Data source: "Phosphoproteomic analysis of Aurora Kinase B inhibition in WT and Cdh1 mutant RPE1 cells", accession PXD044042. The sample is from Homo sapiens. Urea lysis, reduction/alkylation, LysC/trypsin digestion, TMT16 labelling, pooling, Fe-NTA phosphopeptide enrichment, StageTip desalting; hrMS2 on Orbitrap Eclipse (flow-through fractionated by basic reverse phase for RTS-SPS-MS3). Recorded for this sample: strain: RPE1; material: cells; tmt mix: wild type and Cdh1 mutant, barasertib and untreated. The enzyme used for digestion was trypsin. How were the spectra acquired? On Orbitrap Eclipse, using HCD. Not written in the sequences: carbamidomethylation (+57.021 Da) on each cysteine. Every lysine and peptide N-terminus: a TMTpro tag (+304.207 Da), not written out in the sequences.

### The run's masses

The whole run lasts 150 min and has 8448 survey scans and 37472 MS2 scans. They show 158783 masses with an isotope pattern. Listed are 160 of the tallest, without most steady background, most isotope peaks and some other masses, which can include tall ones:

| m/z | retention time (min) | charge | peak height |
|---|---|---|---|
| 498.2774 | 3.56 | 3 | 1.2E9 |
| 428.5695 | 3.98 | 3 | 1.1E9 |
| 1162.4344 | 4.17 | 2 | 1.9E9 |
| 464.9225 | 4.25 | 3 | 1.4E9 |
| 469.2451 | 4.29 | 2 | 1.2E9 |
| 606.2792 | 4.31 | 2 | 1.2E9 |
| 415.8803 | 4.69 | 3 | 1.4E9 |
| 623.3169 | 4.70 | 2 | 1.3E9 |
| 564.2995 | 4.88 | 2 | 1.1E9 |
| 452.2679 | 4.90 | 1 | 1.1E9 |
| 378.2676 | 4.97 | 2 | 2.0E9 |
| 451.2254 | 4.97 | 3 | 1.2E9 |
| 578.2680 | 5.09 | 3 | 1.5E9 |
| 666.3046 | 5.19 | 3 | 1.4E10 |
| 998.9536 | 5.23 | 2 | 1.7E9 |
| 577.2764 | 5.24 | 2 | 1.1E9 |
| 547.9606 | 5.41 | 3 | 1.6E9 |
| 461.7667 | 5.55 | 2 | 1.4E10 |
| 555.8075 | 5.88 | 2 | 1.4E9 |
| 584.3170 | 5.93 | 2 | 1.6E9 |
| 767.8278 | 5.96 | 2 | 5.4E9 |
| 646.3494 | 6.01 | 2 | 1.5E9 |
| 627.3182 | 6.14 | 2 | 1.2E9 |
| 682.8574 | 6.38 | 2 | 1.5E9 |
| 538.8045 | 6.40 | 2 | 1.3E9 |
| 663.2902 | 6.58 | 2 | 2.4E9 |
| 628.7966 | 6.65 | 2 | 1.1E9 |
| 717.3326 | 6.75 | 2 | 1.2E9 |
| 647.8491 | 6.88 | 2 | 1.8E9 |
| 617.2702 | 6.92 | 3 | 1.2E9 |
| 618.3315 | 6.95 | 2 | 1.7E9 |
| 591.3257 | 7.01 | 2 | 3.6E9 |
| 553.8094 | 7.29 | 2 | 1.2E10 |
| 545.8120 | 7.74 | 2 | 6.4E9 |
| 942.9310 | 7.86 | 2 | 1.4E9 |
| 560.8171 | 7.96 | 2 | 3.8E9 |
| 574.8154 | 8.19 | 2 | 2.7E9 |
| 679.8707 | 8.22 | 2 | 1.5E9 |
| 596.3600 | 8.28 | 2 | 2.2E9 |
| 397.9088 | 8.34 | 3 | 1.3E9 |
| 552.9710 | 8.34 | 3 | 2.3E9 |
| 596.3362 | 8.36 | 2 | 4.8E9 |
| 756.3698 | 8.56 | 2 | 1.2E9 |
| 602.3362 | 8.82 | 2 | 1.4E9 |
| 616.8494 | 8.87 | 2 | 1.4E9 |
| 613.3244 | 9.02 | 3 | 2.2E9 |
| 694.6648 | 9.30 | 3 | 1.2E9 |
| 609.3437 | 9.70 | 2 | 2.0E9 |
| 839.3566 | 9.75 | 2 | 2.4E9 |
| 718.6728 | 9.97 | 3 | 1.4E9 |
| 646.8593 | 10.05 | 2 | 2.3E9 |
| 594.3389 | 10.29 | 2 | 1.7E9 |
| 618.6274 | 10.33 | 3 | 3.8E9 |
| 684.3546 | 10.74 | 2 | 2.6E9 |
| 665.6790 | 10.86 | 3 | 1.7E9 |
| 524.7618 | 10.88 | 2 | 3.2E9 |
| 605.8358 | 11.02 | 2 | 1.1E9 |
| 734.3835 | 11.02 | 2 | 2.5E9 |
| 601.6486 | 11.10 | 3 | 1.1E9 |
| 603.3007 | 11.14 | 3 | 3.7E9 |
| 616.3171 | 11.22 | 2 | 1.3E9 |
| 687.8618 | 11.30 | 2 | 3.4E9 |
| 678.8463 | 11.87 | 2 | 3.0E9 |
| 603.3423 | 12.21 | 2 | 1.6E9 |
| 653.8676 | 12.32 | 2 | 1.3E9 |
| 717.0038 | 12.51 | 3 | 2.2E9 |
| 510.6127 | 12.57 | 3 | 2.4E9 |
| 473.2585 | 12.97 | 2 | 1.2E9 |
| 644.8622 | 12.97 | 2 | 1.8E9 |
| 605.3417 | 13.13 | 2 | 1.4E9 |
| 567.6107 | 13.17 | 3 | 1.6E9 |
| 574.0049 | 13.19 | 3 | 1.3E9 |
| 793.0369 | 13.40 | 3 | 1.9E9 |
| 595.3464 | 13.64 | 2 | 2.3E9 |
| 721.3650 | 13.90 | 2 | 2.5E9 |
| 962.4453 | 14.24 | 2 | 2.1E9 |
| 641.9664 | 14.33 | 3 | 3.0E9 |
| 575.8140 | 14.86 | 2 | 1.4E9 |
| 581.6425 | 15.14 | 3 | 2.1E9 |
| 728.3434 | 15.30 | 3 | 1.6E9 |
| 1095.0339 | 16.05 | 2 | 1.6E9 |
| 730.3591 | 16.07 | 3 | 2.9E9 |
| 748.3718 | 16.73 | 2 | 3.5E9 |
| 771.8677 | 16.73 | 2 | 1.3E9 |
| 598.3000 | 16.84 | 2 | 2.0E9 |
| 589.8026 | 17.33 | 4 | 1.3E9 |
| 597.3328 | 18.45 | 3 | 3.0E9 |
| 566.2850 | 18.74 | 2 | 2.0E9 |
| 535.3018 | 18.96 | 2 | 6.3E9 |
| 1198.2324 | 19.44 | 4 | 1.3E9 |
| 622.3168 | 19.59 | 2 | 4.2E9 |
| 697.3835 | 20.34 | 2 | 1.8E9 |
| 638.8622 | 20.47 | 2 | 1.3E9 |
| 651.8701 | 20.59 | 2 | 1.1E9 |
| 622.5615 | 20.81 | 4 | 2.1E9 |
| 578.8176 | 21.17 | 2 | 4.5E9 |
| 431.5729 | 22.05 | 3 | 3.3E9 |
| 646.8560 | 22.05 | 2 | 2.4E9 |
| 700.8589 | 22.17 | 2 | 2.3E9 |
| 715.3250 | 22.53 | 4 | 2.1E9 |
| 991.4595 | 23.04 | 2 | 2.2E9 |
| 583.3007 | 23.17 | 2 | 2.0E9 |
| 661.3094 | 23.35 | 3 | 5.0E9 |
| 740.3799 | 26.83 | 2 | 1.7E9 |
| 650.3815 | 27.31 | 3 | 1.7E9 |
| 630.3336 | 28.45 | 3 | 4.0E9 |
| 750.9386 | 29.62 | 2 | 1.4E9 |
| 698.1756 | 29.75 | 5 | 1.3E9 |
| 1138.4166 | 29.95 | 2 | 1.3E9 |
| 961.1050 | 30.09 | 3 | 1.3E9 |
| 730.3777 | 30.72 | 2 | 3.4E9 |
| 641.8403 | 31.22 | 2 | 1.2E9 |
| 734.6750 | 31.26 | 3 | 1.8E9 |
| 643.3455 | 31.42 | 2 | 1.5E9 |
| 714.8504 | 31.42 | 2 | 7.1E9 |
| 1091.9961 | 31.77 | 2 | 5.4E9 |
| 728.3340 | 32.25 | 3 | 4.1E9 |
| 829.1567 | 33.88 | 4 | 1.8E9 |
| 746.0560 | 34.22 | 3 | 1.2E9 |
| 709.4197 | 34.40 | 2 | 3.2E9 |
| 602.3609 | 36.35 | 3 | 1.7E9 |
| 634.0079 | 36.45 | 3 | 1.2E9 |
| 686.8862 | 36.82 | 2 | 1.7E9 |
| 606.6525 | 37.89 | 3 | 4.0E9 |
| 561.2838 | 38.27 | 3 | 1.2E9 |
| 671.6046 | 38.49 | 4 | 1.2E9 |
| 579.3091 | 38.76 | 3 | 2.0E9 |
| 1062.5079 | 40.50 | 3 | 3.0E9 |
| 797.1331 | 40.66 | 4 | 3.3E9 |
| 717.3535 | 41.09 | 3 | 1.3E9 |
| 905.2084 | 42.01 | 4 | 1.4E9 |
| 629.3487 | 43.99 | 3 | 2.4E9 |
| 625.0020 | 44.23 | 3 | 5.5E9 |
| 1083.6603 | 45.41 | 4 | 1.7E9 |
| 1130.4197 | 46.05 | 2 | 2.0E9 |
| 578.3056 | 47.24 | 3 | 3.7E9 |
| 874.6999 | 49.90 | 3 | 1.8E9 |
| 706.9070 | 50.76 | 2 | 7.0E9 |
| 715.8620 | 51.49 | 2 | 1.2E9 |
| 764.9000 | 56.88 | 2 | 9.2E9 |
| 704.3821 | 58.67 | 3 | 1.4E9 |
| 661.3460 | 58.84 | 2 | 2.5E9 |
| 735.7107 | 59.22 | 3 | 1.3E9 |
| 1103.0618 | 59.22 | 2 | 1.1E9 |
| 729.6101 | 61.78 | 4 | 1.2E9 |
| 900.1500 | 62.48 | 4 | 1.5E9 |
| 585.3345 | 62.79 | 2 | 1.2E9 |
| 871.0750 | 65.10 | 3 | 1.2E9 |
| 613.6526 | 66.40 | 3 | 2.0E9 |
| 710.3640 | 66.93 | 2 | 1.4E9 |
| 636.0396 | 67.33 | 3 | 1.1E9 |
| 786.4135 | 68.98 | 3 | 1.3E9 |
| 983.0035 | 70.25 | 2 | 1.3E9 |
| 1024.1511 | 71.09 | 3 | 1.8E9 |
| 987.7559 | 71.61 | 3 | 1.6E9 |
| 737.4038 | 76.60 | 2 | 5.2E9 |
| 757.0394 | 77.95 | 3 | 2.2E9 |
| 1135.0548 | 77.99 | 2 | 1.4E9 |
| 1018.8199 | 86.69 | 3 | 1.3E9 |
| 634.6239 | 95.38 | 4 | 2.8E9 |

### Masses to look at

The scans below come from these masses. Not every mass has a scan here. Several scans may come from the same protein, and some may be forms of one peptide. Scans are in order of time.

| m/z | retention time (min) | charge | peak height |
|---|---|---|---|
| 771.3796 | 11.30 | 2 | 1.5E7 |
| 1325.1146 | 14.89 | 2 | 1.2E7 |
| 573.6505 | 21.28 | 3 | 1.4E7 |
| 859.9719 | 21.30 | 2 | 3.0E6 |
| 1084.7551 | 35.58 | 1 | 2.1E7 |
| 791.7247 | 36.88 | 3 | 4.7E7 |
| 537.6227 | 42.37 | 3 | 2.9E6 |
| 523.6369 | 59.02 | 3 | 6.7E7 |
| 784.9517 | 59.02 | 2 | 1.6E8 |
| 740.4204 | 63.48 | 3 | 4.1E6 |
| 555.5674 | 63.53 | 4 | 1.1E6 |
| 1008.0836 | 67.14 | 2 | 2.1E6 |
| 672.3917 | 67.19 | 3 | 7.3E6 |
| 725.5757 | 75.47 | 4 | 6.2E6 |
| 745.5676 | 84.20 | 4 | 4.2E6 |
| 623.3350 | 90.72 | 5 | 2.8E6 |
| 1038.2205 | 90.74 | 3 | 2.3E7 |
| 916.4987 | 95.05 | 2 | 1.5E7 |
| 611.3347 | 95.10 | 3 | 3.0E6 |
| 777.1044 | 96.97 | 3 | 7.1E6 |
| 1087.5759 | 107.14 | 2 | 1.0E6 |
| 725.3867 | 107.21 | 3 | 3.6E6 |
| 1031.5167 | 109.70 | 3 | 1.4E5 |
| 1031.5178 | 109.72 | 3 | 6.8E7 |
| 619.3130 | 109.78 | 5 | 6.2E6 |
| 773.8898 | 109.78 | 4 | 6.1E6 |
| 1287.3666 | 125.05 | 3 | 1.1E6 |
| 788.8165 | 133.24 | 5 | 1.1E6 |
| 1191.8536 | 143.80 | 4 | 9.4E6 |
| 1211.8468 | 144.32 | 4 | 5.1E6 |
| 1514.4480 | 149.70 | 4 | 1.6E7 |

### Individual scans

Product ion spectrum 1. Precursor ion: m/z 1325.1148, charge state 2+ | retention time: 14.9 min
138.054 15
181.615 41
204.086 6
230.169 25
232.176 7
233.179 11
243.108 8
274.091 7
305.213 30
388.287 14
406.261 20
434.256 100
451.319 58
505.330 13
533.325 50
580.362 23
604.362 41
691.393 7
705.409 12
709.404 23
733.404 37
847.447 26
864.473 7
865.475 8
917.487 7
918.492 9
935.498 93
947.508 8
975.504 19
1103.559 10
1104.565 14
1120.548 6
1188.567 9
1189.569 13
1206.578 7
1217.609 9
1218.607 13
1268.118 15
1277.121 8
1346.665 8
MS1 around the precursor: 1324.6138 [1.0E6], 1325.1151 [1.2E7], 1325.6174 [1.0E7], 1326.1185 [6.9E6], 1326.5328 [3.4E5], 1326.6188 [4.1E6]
Peptide call: EVAENQQNQS(ph)SDPEEEK (60%); else EVAENQQNQSS(ph)DPEEEK (40%)
The fragments leave the site open.
Fragment matches (top candidate): y1 (451.319) | y2 (580.362) | y3 (709.404) | y5 (935.498) | b1 (434.256) | b2 (533.325) | b3 (604.362) | b4 (733.404) | b5 (847.447) | b6 (975.504) | b7 (1103.559) | b8 (1217.609) | y3-H2O (691.393) | y5-H2O (917.487) | y8-H3PO4 (1206.578) | a1 (406.261) | a2 (505.330) | a4 (705.409) | a6 (947.508) | NQ internal (243.108) | tag ion (305.213) | b8 iso1 (1218.607)

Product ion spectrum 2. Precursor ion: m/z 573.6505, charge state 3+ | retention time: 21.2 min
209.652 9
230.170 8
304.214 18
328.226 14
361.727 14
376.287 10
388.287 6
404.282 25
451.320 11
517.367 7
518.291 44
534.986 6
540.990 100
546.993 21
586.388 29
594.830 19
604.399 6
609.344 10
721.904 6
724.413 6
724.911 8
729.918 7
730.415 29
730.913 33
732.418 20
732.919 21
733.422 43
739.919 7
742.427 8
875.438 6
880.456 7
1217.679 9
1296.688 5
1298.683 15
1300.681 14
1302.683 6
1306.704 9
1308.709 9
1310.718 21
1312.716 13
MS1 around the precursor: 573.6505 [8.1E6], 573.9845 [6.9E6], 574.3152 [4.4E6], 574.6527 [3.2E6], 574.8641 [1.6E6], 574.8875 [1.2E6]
Peptide call: VIS(ph)PSEDRK (95%)
Fragment matches: y1 (451.320) | y2++ (304.214) | y3++ (361.727) | y6++ (518.291) | b1 (404.282) | b2 (517.367) | y8-H3PO4 (1217.679) | y8-H3PO4++ (609.344) | b3-H3PO4 (586.388) | a1 (376.287) | parent-H3PO4+++ (540.990)

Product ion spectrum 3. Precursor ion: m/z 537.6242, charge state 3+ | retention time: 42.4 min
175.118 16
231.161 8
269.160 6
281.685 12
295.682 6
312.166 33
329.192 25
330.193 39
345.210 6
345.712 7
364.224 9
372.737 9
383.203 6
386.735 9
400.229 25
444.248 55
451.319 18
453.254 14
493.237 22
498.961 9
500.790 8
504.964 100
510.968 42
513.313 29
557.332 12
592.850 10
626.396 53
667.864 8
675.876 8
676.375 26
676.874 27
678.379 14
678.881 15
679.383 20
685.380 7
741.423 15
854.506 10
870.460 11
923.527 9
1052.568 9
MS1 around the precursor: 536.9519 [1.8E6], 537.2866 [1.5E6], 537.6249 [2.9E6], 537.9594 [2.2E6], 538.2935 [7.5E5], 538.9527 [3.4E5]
Peptide call: RES(ph)LDILAPGR (99%)
Fragment matches: y1 (175.118) | y3 (329.192) | y4 (400.229) | y5 (513.313) | y6 (626.396) | y7 (741.423) | y8 (854.506) | b1++ (231.161) | b2++ (295.682) | b5++ (493.237) | y3-NH3 (312.166) | y4-NH3 (383.203) | y9-H3PO4 (923.527) | y10-H3PO4 (1052.568) | b3-H3PO4++ (330.193) | b4-H3PO4++ (386.735) | b5-H3PO4++ (444.248) | b6-H3PO4++ (500.790) | b7-H3PO4++ (557.332) | b8-H3PO4++ (592.850) | parent-H3PO4+++ (504.964)

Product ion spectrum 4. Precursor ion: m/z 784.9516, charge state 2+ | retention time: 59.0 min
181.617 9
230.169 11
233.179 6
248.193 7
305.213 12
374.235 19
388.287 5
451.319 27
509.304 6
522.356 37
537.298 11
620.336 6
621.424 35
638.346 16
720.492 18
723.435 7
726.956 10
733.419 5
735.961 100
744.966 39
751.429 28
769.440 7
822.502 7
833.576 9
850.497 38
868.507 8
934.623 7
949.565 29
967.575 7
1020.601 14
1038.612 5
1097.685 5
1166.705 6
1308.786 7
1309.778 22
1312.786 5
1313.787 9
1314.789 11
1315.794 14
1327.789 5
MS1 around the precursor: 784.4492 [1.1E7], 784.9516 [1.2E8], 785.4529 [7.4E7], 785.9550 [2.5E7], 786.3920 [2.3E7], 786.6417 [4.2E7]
Peptide call: S(ph)YTLVVAK (99%)
Fragment matches: y1 (451.319) | y2 (522.356) | y3 (621.424) | y4 (720.492) | y5 (833.576) | y6 (934.623) | y7 (1097.685) | b2-H3PO4 (537.298) | b3-H3PO4 (638.346) | b4-H3PO4 (751.429) | b5-H3PO4 (850.497) | b6-H3PO4 (949.565) | b7-H3PO4 (1020.601) | parent-H3PO4++ (735.961) | tag ion (305.213)

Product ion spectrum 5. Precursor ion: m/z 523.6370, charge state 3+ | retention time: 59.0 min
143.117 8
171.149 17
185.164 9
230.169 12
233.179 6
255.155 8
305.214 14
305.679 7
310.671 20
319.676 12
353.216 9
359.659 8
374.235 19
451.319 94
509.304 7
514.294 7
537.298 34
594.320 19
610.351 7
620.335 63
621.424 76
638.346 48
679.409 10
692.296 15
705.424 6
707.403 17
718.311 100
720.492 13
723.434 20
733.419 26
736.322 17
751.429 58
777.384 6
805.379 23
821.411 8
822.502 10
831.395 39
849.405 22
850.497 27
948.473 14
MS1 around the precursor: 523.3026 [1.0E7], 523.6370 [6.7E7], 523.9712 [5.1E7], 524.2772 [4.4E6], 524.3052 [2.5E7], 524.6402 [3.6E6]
The same neutral mass as scan 4, in a different charge state and at about the same time. Shared peaks include that scan's y1, y3 and y4.
Peptide call: S(ph)YTLVVAK (99%)
Fragment matches: y1 (451.319) | y3 (621.424) | y4 (720.492) | b3 (736.322) | b4 (849.405) | b5 (948.473) | b2-H3PO4 (537.298) | b3-H3PO4 (638.346) | b3-H2O (718.311) | b4-H3PO4 (751.429) | b4-H2O (831.395) | b5-H3PO4 (850.497) | a4 (821.411) | tag ion (305.214)

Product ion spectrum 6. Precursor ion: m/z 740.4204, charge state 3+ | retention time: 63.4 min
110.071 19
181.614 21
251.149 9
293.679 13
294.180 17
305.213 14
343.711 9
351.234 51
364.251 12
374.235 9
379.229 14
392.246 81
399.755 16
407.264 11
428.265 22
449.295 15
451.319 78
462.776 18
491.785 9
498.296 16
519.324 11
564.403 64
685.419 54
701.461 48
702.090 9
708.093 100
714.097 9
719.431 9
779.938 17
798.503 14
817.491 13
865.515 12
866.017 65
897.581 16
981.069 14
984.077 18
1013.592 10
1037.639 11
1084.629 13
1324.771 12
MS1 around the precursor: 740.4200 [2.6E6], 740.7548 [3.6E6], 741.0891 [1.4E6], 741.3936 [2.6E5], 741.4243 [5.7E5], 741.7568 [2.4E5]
Peptide call: SPPVLGSAAAS(ph)PVHLK (99%)
Fragment matches: y1 (451.319) | y2 (564.403) | y3 (701.461) | y3++ (351.234) | y5 (897.581) | y5++ (449.295) | b1 (392.246) | b4 (685.419) | b5 (798.503) | b8 (1013.592) | b9 (1084.629) | y7-H3PO4 (1037.639) | y7-H3PO4++ (519.324) | y15-H3PO4++ (865.515) | a1 (364.251) | HL internal (251.149) | PPV internal (294.180) | PPVL internal (407.264) | imm. H (110.071) | tag ion (305.213)

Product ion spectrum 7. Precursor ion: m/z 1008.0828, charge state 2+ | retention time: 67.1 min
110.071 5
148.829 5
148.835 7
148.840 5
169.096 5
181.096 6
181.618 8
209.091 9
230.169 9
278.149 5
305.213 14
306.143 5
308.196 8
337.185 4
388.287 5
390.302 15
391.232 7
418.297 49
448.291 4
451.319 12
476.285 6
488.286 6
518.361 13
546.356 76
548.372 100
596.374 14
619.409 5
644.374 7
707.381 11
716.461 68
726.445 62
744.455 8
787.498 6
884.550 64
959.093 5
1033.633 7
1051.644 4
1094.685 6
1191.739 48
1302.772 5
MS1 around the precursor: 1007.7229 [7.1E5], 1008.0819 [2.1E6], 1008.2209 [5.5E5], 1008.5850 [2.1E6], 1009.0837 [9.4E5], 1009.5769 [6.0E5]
Peptide call: LQPT(ph)PPIPAPAPK (99%)
Fragment matches: y1 (451.319) | y2 (548.372) | y3 (619.409) | y4 (716.461) | y5 (787.498) | y6 (884.550) | y8 (1094.685) | y9 (1191.739) | y9++ (596.374) | b1 (418.297) | b2 (546.356) | b4-H3PO4 (726.445) | b7-H3PO4 (1033.633) | a1 (390.302) | a2 (518.361) | parent-H3PO4++ (959.093) | PA internal (169.096) | PPI internal (308.196) | PAPA internal (337.185) | PPIPA internal (476.285) | tag ion (305.213)

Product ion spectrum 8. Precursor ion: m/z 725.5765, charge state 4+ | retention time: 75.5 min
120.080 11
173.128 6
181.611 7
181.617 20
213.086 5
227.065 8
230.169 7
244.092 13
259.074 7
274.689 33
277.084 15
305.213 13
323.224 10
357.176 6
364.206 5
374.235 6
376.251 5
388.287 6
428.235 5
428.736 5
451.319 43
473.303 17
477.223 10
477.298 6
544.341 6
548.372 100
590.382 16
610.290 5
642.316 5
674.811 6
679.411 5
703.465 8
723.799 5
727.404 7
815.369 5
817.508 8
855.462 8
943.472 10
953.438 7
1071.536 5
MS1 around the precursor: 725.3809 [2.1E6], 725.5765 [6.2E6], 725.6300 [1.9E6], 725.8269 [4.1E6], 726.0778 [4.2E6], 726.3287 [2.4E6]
Peptide call: S(ph)VAS(ph)NQSEM(ox)EFSSLQDMPK (85%)
Fragment matches: y1 (451.319) | y2 (548.372) | y2++ (274.689) | y3 (679.411) | b3 (642.316) | b2-H3PO4 (473.303) | b3-H3PO4 (544.341) | b6-H3PO4 (953.438) | QD internal (244.092) | EM(ox)-H2O internal (259.074) | EM(ox) internal (277.084) | LQD internal (357.176) | imm. F (120.080) | tag ion (305.213)

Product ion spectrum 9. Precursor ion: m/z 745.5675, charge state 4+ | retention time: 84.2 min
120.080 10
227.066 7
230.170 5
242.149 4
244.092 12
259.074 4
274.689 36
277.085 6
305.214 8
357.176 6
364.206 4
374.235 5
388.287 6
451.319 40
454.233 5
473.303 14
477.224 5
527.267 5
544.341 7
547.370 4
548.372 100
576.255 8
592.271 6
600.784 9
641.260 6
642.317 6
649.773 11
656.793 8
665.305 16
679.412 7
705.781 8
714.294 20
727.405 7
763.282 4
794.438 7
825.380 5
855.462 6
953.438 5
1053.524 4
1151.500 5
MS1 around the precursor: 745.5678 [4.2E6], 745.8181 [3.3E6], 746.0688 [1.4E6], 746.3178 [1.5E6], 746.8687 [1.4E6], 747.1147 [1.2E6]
Compared with scan 8, the neutral mass is about 79.96 Da heavier. Shared peaks include scan 8's b3, y1, y2, y2++ and y3.
Peptide call: S(ph)VAS(ph)NQS(ph)EM(ox)EFSSLQDMPK (70%); else S(ph)VAS(ph)NQSEM(ox)EFS(ph)SLQDMPK (10%); else S(ph)VAS(ph)NQSEM(ox)EFSS(ph)LQDMPK (10%)
The fragments leave the site open.
Fragment matches (top candidate): y1 (451.319) | y2 (548.372) | y2++ (274.689) | y3 (679.412) | y4 (794.438) | b3 (642.317) | b2-H3PO4 (473.303) | b3-H3PO4 (544.341) | b5-H3PO4 (825.380) | b6-H3PO4 (953.438) | LQ internal (242.149) | QD internal (244.092) | EM(ox)-H2O internal (259.074) | EM(ox) internal (277.085) | LQD internal (357.176) | imm. F (120.080) | tag ion (305.214)

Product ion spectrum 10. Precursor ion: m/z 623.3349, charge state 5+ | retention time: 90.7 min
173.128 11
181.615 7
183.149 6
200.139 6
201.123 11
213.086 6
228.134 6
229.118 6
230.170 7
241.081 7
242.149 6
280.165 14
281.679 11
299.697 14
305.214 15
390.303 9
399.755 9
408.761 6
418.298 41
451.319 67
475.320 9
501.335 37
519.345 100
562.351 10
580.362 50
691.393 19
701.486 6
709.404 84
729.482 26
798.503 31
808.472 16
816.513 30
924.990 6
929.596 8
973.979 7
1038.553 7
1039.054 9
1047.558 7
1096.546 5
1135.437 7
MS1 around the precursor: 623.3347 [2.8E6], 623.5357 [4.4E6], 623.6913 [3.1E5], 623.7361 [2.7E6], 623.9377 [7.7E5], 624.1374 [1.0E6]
Peptide call: ITPLSLQTQGSS(ph)HETLNIVEEK (25%); else ITPLSLQTQGS(ph)SHETLNIVEEK (25%); else ITPLSLQT(ph)QGSSHETLNIVEEK (20%); else ITPLSLQTQGSSHET(ph)LNIVEEK (20%)
The fragments leave the site open.
Fragment matches (top candidate): y1 (451.319) | y2 (580.362) | y3 (709.404) | y4 (808.472) | b1 (418.298) | b2 (519.345) | b4 (729.482) | b5 (816.513) | b6 (929.596) | b17++ (1096.546) | y2-H2O (562.351) | y2-H2O++ (281.679) | y3-H2O (691.393) | b2-H2O (501.335) | b5-H2O (798.503) | b15-H2O++ (973.979) | b17-H3PO4++ (1047.558) | a1 (390.303) | a4 (701.486) | LS-CO internal (173.128) | LN-CO internal (200.139) | LS internal (201.123) | LN internal (228.134) | VE internal (229.118) | LQ internal (242.149) | tag ion (305.214)

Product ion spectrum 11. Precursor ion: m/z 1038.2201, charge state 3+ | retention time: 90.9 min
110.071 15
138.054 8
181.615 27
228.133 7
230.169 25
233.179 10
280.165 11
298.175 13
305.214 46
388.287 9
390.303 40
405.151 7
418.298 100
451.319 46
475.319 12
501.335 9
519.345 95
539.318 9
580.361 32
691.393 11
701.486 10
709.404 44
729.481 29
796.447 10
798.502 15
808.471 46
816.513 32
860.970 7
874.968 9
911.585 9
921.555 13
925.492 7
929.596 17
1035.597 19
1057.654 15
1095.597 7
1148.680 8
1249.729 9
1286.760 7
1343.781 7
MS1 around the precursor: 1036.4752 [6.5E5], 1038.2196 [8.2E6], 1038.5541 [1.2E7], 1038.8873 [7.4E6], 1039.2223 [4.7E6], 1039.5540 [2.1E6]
Peptide call: ITPLSLQTQGSS(ph)HETLNIVEEK (60%); else ITPLSLQTQGS(ph)SHETLNIVEEK (35%)
The fragments leave the site open.
Fragment matches (top candidate): y1 (451.319) | y2 (580.361) | y3 (709.404) | y4 (808.471) | y5 (921.555) | y6 (1035.597) | y7 (1148.680) | y8 (1249.729) | b1 (418.298) | b2 (519.345) | b4 (729.481) | b5 (816.513) | b6 (929.596) | b7 (1057.654) | b9 (1286.760) | b10 (1343.781) | y3-H2O (691.393) | b2-H2O (501.335) | b5-H2O (798.502) | b6-H2O (911.585) | a1 (390.303) | a4 (701.486) | LN internal (228.133) | PLS-H2O internal (280.165) | PLS internal (298.175) | PLSLQ internal (539.318) | imm. H (110.071) | tag ion (305.214)

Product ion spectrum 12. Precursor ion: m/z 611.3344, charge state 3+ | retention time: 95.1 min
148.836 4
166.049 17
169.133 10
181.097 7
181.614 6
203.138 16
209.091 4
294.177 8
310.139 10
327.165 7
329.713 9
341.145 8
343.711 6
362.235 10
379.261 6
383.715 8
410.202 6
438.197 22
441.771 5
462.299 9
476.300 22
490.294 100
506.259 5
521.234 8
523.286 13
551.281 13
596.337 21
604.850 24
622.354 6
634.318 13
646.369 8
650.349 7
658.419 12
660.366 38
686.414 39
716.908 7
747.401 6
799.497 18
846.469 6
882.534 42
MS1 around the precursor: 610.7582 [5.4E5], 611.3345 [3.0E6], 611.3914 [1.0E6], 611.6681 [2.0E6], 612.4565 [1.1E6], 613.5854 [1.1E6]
Peptide call: GQPVLT(ph)PPDQLVIA (90%)
Fragment matches: y2 (203.138) | b1 (362.235) | b2 (490.294) | b4 (686.414) | b5 (799.497) | b6-H3PO4 (882.534) | a2 (462.299) | a4 (658.419) | PPD internal (310.139) | PDQ internal (341.145) | PPDQ internal (438.197) | PPDQL internal (551.281) | PPDQLV internal (650.349)

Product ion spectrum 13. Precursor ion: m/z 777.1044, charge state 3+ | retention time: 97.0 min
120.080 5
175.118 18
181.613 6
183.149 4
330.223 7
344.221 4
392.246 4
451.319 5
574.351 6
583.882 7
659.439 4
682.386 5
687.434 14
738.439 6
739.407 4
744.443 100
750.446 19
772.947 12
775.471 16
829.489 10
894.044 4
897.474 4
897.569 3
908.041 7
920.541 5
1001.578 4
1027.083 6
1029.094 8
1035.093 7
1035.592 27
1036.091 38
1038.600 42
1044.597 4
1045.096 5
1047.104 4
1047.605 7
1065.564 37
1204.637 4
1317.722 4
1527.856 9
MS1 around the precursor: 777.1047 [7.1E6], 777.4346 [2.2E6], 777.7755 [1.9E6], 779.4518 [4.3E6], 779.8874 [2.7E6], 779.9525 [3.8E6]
Peptide call: SLS(ph)LPILRPAGTGPPALER (98%)
Fragment matches: y1 (175.118) | y6 (682.386) | y7 (739.407) | y9 (897.474) | y11 (1065.564) | y15++ (772.947) | y16++ (829.489) | b1 (392.246) | y12-NH3 (1204.637) | y13-NH3 (1317.722) | y15-NH3 (1527.856) | y18-H3PO4++ (920.541) | b3-H3PO4 (574.351) | b4-H3PO4 (687.434) | b6-H3PO4 (897.569) | b8-H3PO4++ (583.882) | b13-H3PO4++ (775.471) | b16-H3PO4++ (908.041) | parent-H3PO4+++ (744.443)

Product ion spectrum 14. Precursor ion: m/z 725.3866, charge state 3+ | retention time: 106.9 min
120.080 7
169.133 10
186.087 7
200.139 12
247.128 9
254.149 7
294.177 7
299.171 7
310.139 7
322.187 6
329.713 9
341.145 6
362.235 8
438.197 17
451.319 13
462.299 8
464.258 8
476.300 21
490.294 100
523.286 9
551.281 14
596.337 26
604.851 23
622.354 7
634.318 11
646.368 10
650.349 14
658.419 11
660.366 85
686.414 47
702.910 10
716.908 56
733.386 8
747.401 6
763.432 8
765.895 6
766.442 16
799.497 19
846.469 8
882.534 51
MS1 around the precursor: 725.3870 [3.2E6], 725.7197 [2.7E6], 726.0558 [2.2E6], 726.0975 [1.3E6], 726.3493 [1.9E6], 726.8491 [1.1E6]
Relative to scan 12, this peptide measures about 342.16 Da heavier. Shared peaks include scan 12's b1, b2, b4 and b5.
Peptide call: GQPVLT(ph)PPDQLVIANID (90%)
Fragment matches: y2 (247.128) | b1 (362.235) | b2 (490.294) | b4 (686.414) | b5 (799.497) | b6-H3PO4 (882.534) | a2 (462.299) | a4 (658.419) | IAN internal (299.171) | PPD internal (310.139) | PDQ internal (341.145) | PPDQ internal (438.197) | PPDQL internal (551.281) | PPDQLV internal (650.349)

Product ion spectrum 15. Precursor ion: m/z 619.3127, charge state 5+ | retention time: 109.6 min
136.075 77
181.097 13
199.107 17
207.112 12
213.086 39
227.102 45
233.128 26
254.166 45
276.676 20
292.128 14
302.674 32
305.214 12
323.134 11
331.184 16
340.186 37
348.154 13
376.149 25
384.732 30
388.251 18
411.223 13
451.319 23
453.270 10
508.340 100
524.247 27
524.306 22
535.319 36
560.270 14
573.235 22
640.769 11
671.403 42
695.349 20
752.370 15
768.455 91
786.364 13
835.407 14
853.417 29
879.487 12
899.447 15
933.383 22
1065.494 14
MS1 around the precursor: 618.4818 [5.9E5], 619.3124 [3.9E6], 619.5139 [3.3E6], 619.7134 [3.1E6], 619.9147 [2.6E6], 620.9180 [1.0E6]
Peptide call: T(ph)FCGTPDYIAPEIIAYQPYGK (90%)
Fragment matches: y1 (451.319) | y2 (508.340) | y3 (671.403) | y4 (768.455) | y4++ (384.732) | y5-NH3 (879.487) | b2-H3PO4 (535.319) | b3-H3PO4 (695.349) | b4-H3PO4 (752.370) | b5-H3PO4 (853.417) | b5-H2O (933.383) | b7-H3PO4 (1065.494) | TP-H2O internal (181.097) | TP internal (199.107) | PD internal (213.086) | PE internal (227.102) | YQ internal (292.128) | PEI internal (340.186) | PDY internal (376.149) | IAPE internal (411.223) | PEII internal (453.270) | PEIIA internal (524.306) | PDYIA internal (560.270) | imm. Y (136.075) | tag ion (305.214)

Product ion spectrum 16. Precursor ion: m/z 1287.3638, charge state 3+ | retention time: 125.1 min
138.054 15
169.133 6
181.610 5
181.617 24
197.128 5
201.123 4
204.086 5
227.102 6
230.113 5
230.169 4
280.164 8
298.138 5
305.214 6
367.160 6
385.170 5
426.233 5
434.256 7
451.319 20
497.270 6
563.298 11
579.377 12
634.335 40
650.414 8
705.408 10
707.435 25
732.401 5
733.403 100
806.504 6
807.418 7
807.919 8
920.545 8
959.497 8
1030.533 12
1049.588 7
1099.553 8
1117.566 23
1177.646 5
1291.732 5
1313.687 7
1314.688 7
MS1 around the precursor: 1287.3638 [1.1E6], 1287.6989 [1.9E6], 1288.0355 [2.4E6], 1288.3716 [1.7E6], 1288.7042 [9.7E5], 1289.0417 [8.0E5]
Peptide call: EEAVPEASPVTQAGASVITVETVIQENVGAQK (99%)
Fragment matches: y1 (451.319) | y2 (579.377) | y3 (650.414) | y4 (707.435) | y5 (806.504) | y6 (920.545) | y7 (1049.588) | y8 (1177.646) | b1 (434.256) | b2 (563.298) | b3 (634.335) | b4 (733.403) | b6 (959.497) | b7 (1030.533) | b8 (1117.566) | b10 (1313.687) | b8-H2O (1099.553) | a4 (705.408) | VP-CO internal (169.133) | VP internal (197.128) | VT internal (201.123) | PE internal (227.102) | TQ internal (230.113) | PEA internal (298.138) | PEAS internal (385.170) | PVTQ internal (426.233) | PVTQA internal (497.270) | tag ion (305.214) | b10 iso1 (1314.688)

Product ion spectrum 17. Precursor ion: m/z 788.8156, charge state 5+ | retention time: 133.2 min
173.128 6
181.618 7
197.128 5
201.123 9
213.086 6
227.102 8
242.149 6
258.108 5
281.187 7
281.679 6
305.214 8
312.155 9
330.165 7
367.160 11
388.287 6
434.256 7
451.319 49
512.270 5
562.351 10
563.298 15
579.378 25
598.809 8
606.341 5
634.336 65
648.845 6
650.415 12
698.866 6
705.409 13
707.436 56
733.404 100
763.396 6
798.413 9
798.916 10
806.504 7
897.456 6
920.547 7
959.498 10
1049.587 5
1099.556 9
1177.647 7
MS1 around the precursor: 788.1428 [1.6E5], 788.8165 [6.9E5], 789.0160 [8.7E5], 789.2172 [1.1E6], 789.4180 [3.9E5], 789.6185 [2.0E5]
Against scan 16, the neutral mass is about 79.97 Da heavier. Recurring here: scan 16's y1, y2, y3, y4, y5, y6, y7 and y8.
Peptide call: EEAVPEAS(ph)PVTQAGASVITVETVIQENVGAQK (90%)
Fragment matches: y1 (451.319) | y2 (579.378) | y3 (650.415) | y4 (707.436) | y5 (806.504) | y6 (920.547) | y7 (1049.587) | y8 (1177.647) | b1 (434.256) | b2 (563.298) | b3 (634.336) | b4 (733.404) | b6 (959.498) | y2-NH3 (562.351) | y2-NH3++ (281.679) | b8-H3PO4 (1099.556) | a3 (606.341) | a4 (705.409) | VT-CO internal (173.128) | VP internal (197.128) | VT internal (201.123) | PE internal (227.102) | IQ internal (242.149) | QE internal (258.108) | TVE-H2O internal (312.155) | TVE internal (330.165) | tag ion (305.214)

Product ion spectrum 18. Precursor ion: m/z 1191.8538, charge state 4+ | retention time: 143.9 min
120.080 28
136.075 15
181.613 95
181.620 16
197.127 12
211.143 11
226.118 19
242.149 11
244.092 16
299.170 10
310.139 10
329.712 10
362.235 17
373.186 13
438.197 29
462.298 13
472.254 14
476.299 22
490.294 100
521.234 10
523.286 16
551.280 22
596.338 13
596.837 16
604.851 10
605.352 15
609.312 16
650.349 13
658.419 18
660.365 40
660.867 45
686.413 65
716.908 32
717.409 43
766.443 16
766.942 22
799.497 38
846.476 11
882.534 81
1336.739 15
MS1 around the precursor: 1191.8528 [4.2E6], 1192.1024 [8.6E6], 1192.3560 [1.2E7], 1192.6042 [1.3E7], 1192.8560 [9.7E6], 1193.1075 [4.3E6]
Compared with scan 14, the neutral mass is about 2590.25 Da heavier. Shared peaks include that scan's b1, b2, b4 and b5.
Peptide call: GQPVLT(ph)PPDQLVIANIDQSDFEGFSYVNPQFVHPILQSAV (60%)
Fragment matches: b1 (362.235) | b2 (490.294) | b4 (686.413) | b5 (799.497) | y8-H2O (846.476) | b6-H3PO4 (882.534) | a2 (462.298) | a4 (658.419) | IAN internal (299.170) | PPD internal (310.139) | PQF internal (373.186) | PPDQ internal (438.197) | PQFV internal (472.254) | PPDQL internal (551.280) | PQFVH internal (609.312) | PPDQLV internal (650.349) | imm. F (120.080) | imm. Y (136.075)

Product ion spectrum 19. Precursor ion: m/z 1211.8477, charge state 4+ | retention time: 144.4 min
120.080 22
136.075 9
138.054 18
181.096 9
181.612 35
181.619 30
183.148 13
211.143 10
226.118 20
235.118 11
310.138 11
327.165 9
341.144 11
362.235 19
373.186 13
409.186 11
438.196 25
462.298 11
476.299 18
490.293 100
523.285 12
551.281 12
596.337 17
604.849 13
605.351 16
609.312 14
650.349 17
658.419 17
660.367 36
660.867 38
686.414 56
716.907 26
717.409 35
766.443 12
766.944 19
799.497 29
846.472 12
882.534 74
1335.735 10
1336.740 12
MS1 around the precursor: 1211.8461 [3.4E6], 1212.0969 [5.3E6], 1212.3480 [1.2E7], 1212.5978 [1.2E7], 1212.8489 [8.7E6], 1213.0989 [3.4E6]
Peptide call: GQPVLT(ph)PPDQLVIANIDQSDFEGFSYVNPQFVHPILQS(ph)AV (25%); else GQPVLT(ph)PPDQLVIANIDQSDFEGFS(ph)YVNPQFVHPILQSAV (15%); else GQPVLT(ph)PPDQLVIANIDQS(ph)DFEGFSYVNPQFVHPILQSAV (15%); else GQPVLT(ph)PPDQLVIANIDQSDFEGFSY(ph)VNPQFVHPILQSAV (5%)
The fragments leave the site open.
Fragment matches (top candidate): b1 (362.235) | b2 (490.293) | b4 (686.414) | b5 (799.497) | y8-H3PO4 (846.472) | b6-H3PO4 (882.534) | a2 (462.298) | a4 (658.419) | PPD internal (310.138) | PDQ internal (341.144) | PQF internal (373.186) | PPDQ internal (438.196) | PPDQL internal (551.281) | PQFVH internal (609.312) | PPDQLV internal (650.349) | imm. F (120.080) | imm. Y (136.075)

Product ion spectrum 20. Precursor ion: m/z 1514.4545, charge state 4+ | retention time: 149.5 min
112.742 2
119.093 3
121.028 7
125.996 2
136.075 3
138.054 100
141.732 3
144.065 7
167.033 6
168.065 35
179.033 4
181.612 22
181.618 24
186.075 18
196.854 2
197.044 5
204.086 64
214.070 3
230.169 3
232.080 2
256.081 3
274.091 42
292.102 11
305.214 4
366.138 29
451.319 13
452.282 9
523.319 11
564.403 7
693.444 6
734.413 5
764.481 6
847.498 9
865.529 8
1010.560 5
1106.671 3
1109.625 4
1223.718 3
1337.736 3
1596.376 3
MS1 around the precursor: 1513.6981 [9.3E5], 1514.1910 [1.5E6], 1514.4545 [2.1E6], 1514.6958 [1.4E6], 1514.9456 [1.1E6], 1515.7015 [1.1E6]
Peptide call: unassigned

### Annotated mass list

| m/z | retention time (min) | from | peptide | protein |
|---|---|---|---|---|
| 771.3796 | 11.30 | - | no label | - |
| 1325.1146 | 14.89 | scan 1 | EVAENQQNQS(ph)SDPEEEK (site uncertain) | EPB41L2 |
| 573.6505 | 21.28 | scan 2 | VIS(ph)PSEDRK | PRKCA |
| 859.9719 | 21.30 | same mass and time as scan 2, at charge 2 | VIS(ph)PSEDRK | PRKCA |
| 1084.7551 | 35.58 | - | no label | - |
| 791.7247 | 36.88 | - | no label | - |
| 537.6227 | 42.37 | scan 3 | RES(ph)LDILAPGR | PLEKHG5 |
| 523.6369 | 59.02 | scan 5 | S(ph)YTLVVAK | EPB41L2 |
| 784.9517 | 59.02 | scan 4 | S(ph)YTLVVAK | EPB41L2 |
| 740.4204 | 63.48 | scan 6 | SPPVLGSAAAS(ph)PVHLK | BCL9 |
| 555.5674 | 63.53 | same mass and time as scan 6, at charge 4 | SPPVLGSAAAS(ph)PVHLK | BCL9 |
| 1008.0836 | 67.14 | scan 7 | LQPT(ph)PPIPAPAPK | BCL9 |
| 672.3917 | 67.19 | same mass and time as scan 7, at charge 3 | LQPT(ph)PPIPAPAPK | BCL9 |
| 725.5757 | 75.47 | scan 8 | S(ph)VAS(ph)NQSEM(ox)EFSSLQDMPK | CCAR2 |
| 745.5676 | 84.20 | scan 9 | S(ph)VAS(ph)NQS(ph)EM(ox)EFSSLQDMPK (site uncertain) | CCAR2 |
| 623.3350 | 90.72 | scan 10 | ITPLSLQTQGSS(ph)HETLNIVEEK (site uncertain) | EPB41L2 |
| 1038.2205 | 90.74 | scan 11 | ITPLSLQTQGSS(ph)HETLNIVEEK (site uncertain) | EPB41L2 |
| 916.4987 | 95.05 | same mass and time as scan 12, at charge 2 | GQPVLT(ph)PPDQLVIA | PRKCA |
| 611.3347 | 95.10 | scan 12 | GQPVLT(ph)PPDQLVIA | PRKCA |
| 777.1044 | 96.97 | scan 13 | SLS(ph)LPILRPAGTGPPALER | PLEKHG5 |
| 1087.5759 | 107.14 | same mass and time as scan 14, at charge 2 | GQPVLT(ph)PPDQLVIANID | PRKCA |
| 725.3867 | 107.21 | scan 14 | GQPVLT(ph)PPDQLVIANID | PRKCA |
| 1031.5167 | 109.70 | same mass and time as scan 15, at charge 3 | T(ph)FCGTPDYIAPEIIAYQPYGK | PRKCA (or a close relative) |
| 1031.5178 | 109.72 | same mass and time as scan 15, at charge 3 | T(ph)FCGTPDYIAPEIIAYQPYGK | PRKCA (or a close relative) |
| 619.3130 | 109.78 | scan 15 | T(ph)FCGTPDYIAPEIIAYQPYGK | PRKCA (or a close relative) |
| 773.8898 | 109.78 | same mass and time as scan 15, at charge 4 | T(ph)FCGTPDYIAPEIIAYQPYGK | PRKCA (or a close relative) |
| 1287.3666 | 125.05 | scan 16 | EEAVPEASPVTQAGASVITVETVIQENVGAQK | EPB41L2 |
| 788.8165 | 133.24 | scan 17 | EEAVPEAS(ph)PVTQAGASVITVETVIQENVGAQK | EPB41L2 |
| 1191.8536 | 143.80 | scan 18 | GQPVLT(ph)PPDQLVIANIDQSDFEGFSYVNPQFVHPILQSAV (uncertain) | PRKCA, if the peptide is right |
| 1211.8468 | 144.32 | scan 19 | GQPVLT(ph)PPDQLVIANIDQSDFEGFSYVNPQFVHPILQS(ph)AV (only a guess) | PRKCA, if the peptide is right |
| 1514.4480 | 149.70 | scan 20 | no label | - |

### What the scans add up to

- Scans 1, 4, 5, 10, 11, 16 and 17: 4 peptides of Band 4.1-like protein 2 (EPB41L2, O43491). These scans cover residues 29-45, 87-94, 672-693 and 791-822 of its 1005 residues.
- Scans 2, 12, 14 and 15: 4 peptides of Protein kinase C alpha type (PRKCA, P17252). These scans cover residues 317-325, 497-517 and 633-649 of its 672 residues. 1 of the peptides could also come from a close relative. Scans 18 and 19 may belong here too.
- Scans 3 and 13: 2 peptides of Pleckstrin homology domain-containing family G member 5 (PLEKHG5, O94827). These scans cover residues 166-184 and 191-201 of its 1006 residues.
- Scans 6 and 7: 2 peptides of B-cell CLL/lymphoma 9 protein (BCL9, O00512). These scans cover residues 254-266 and 907-922 of its 1426 residues.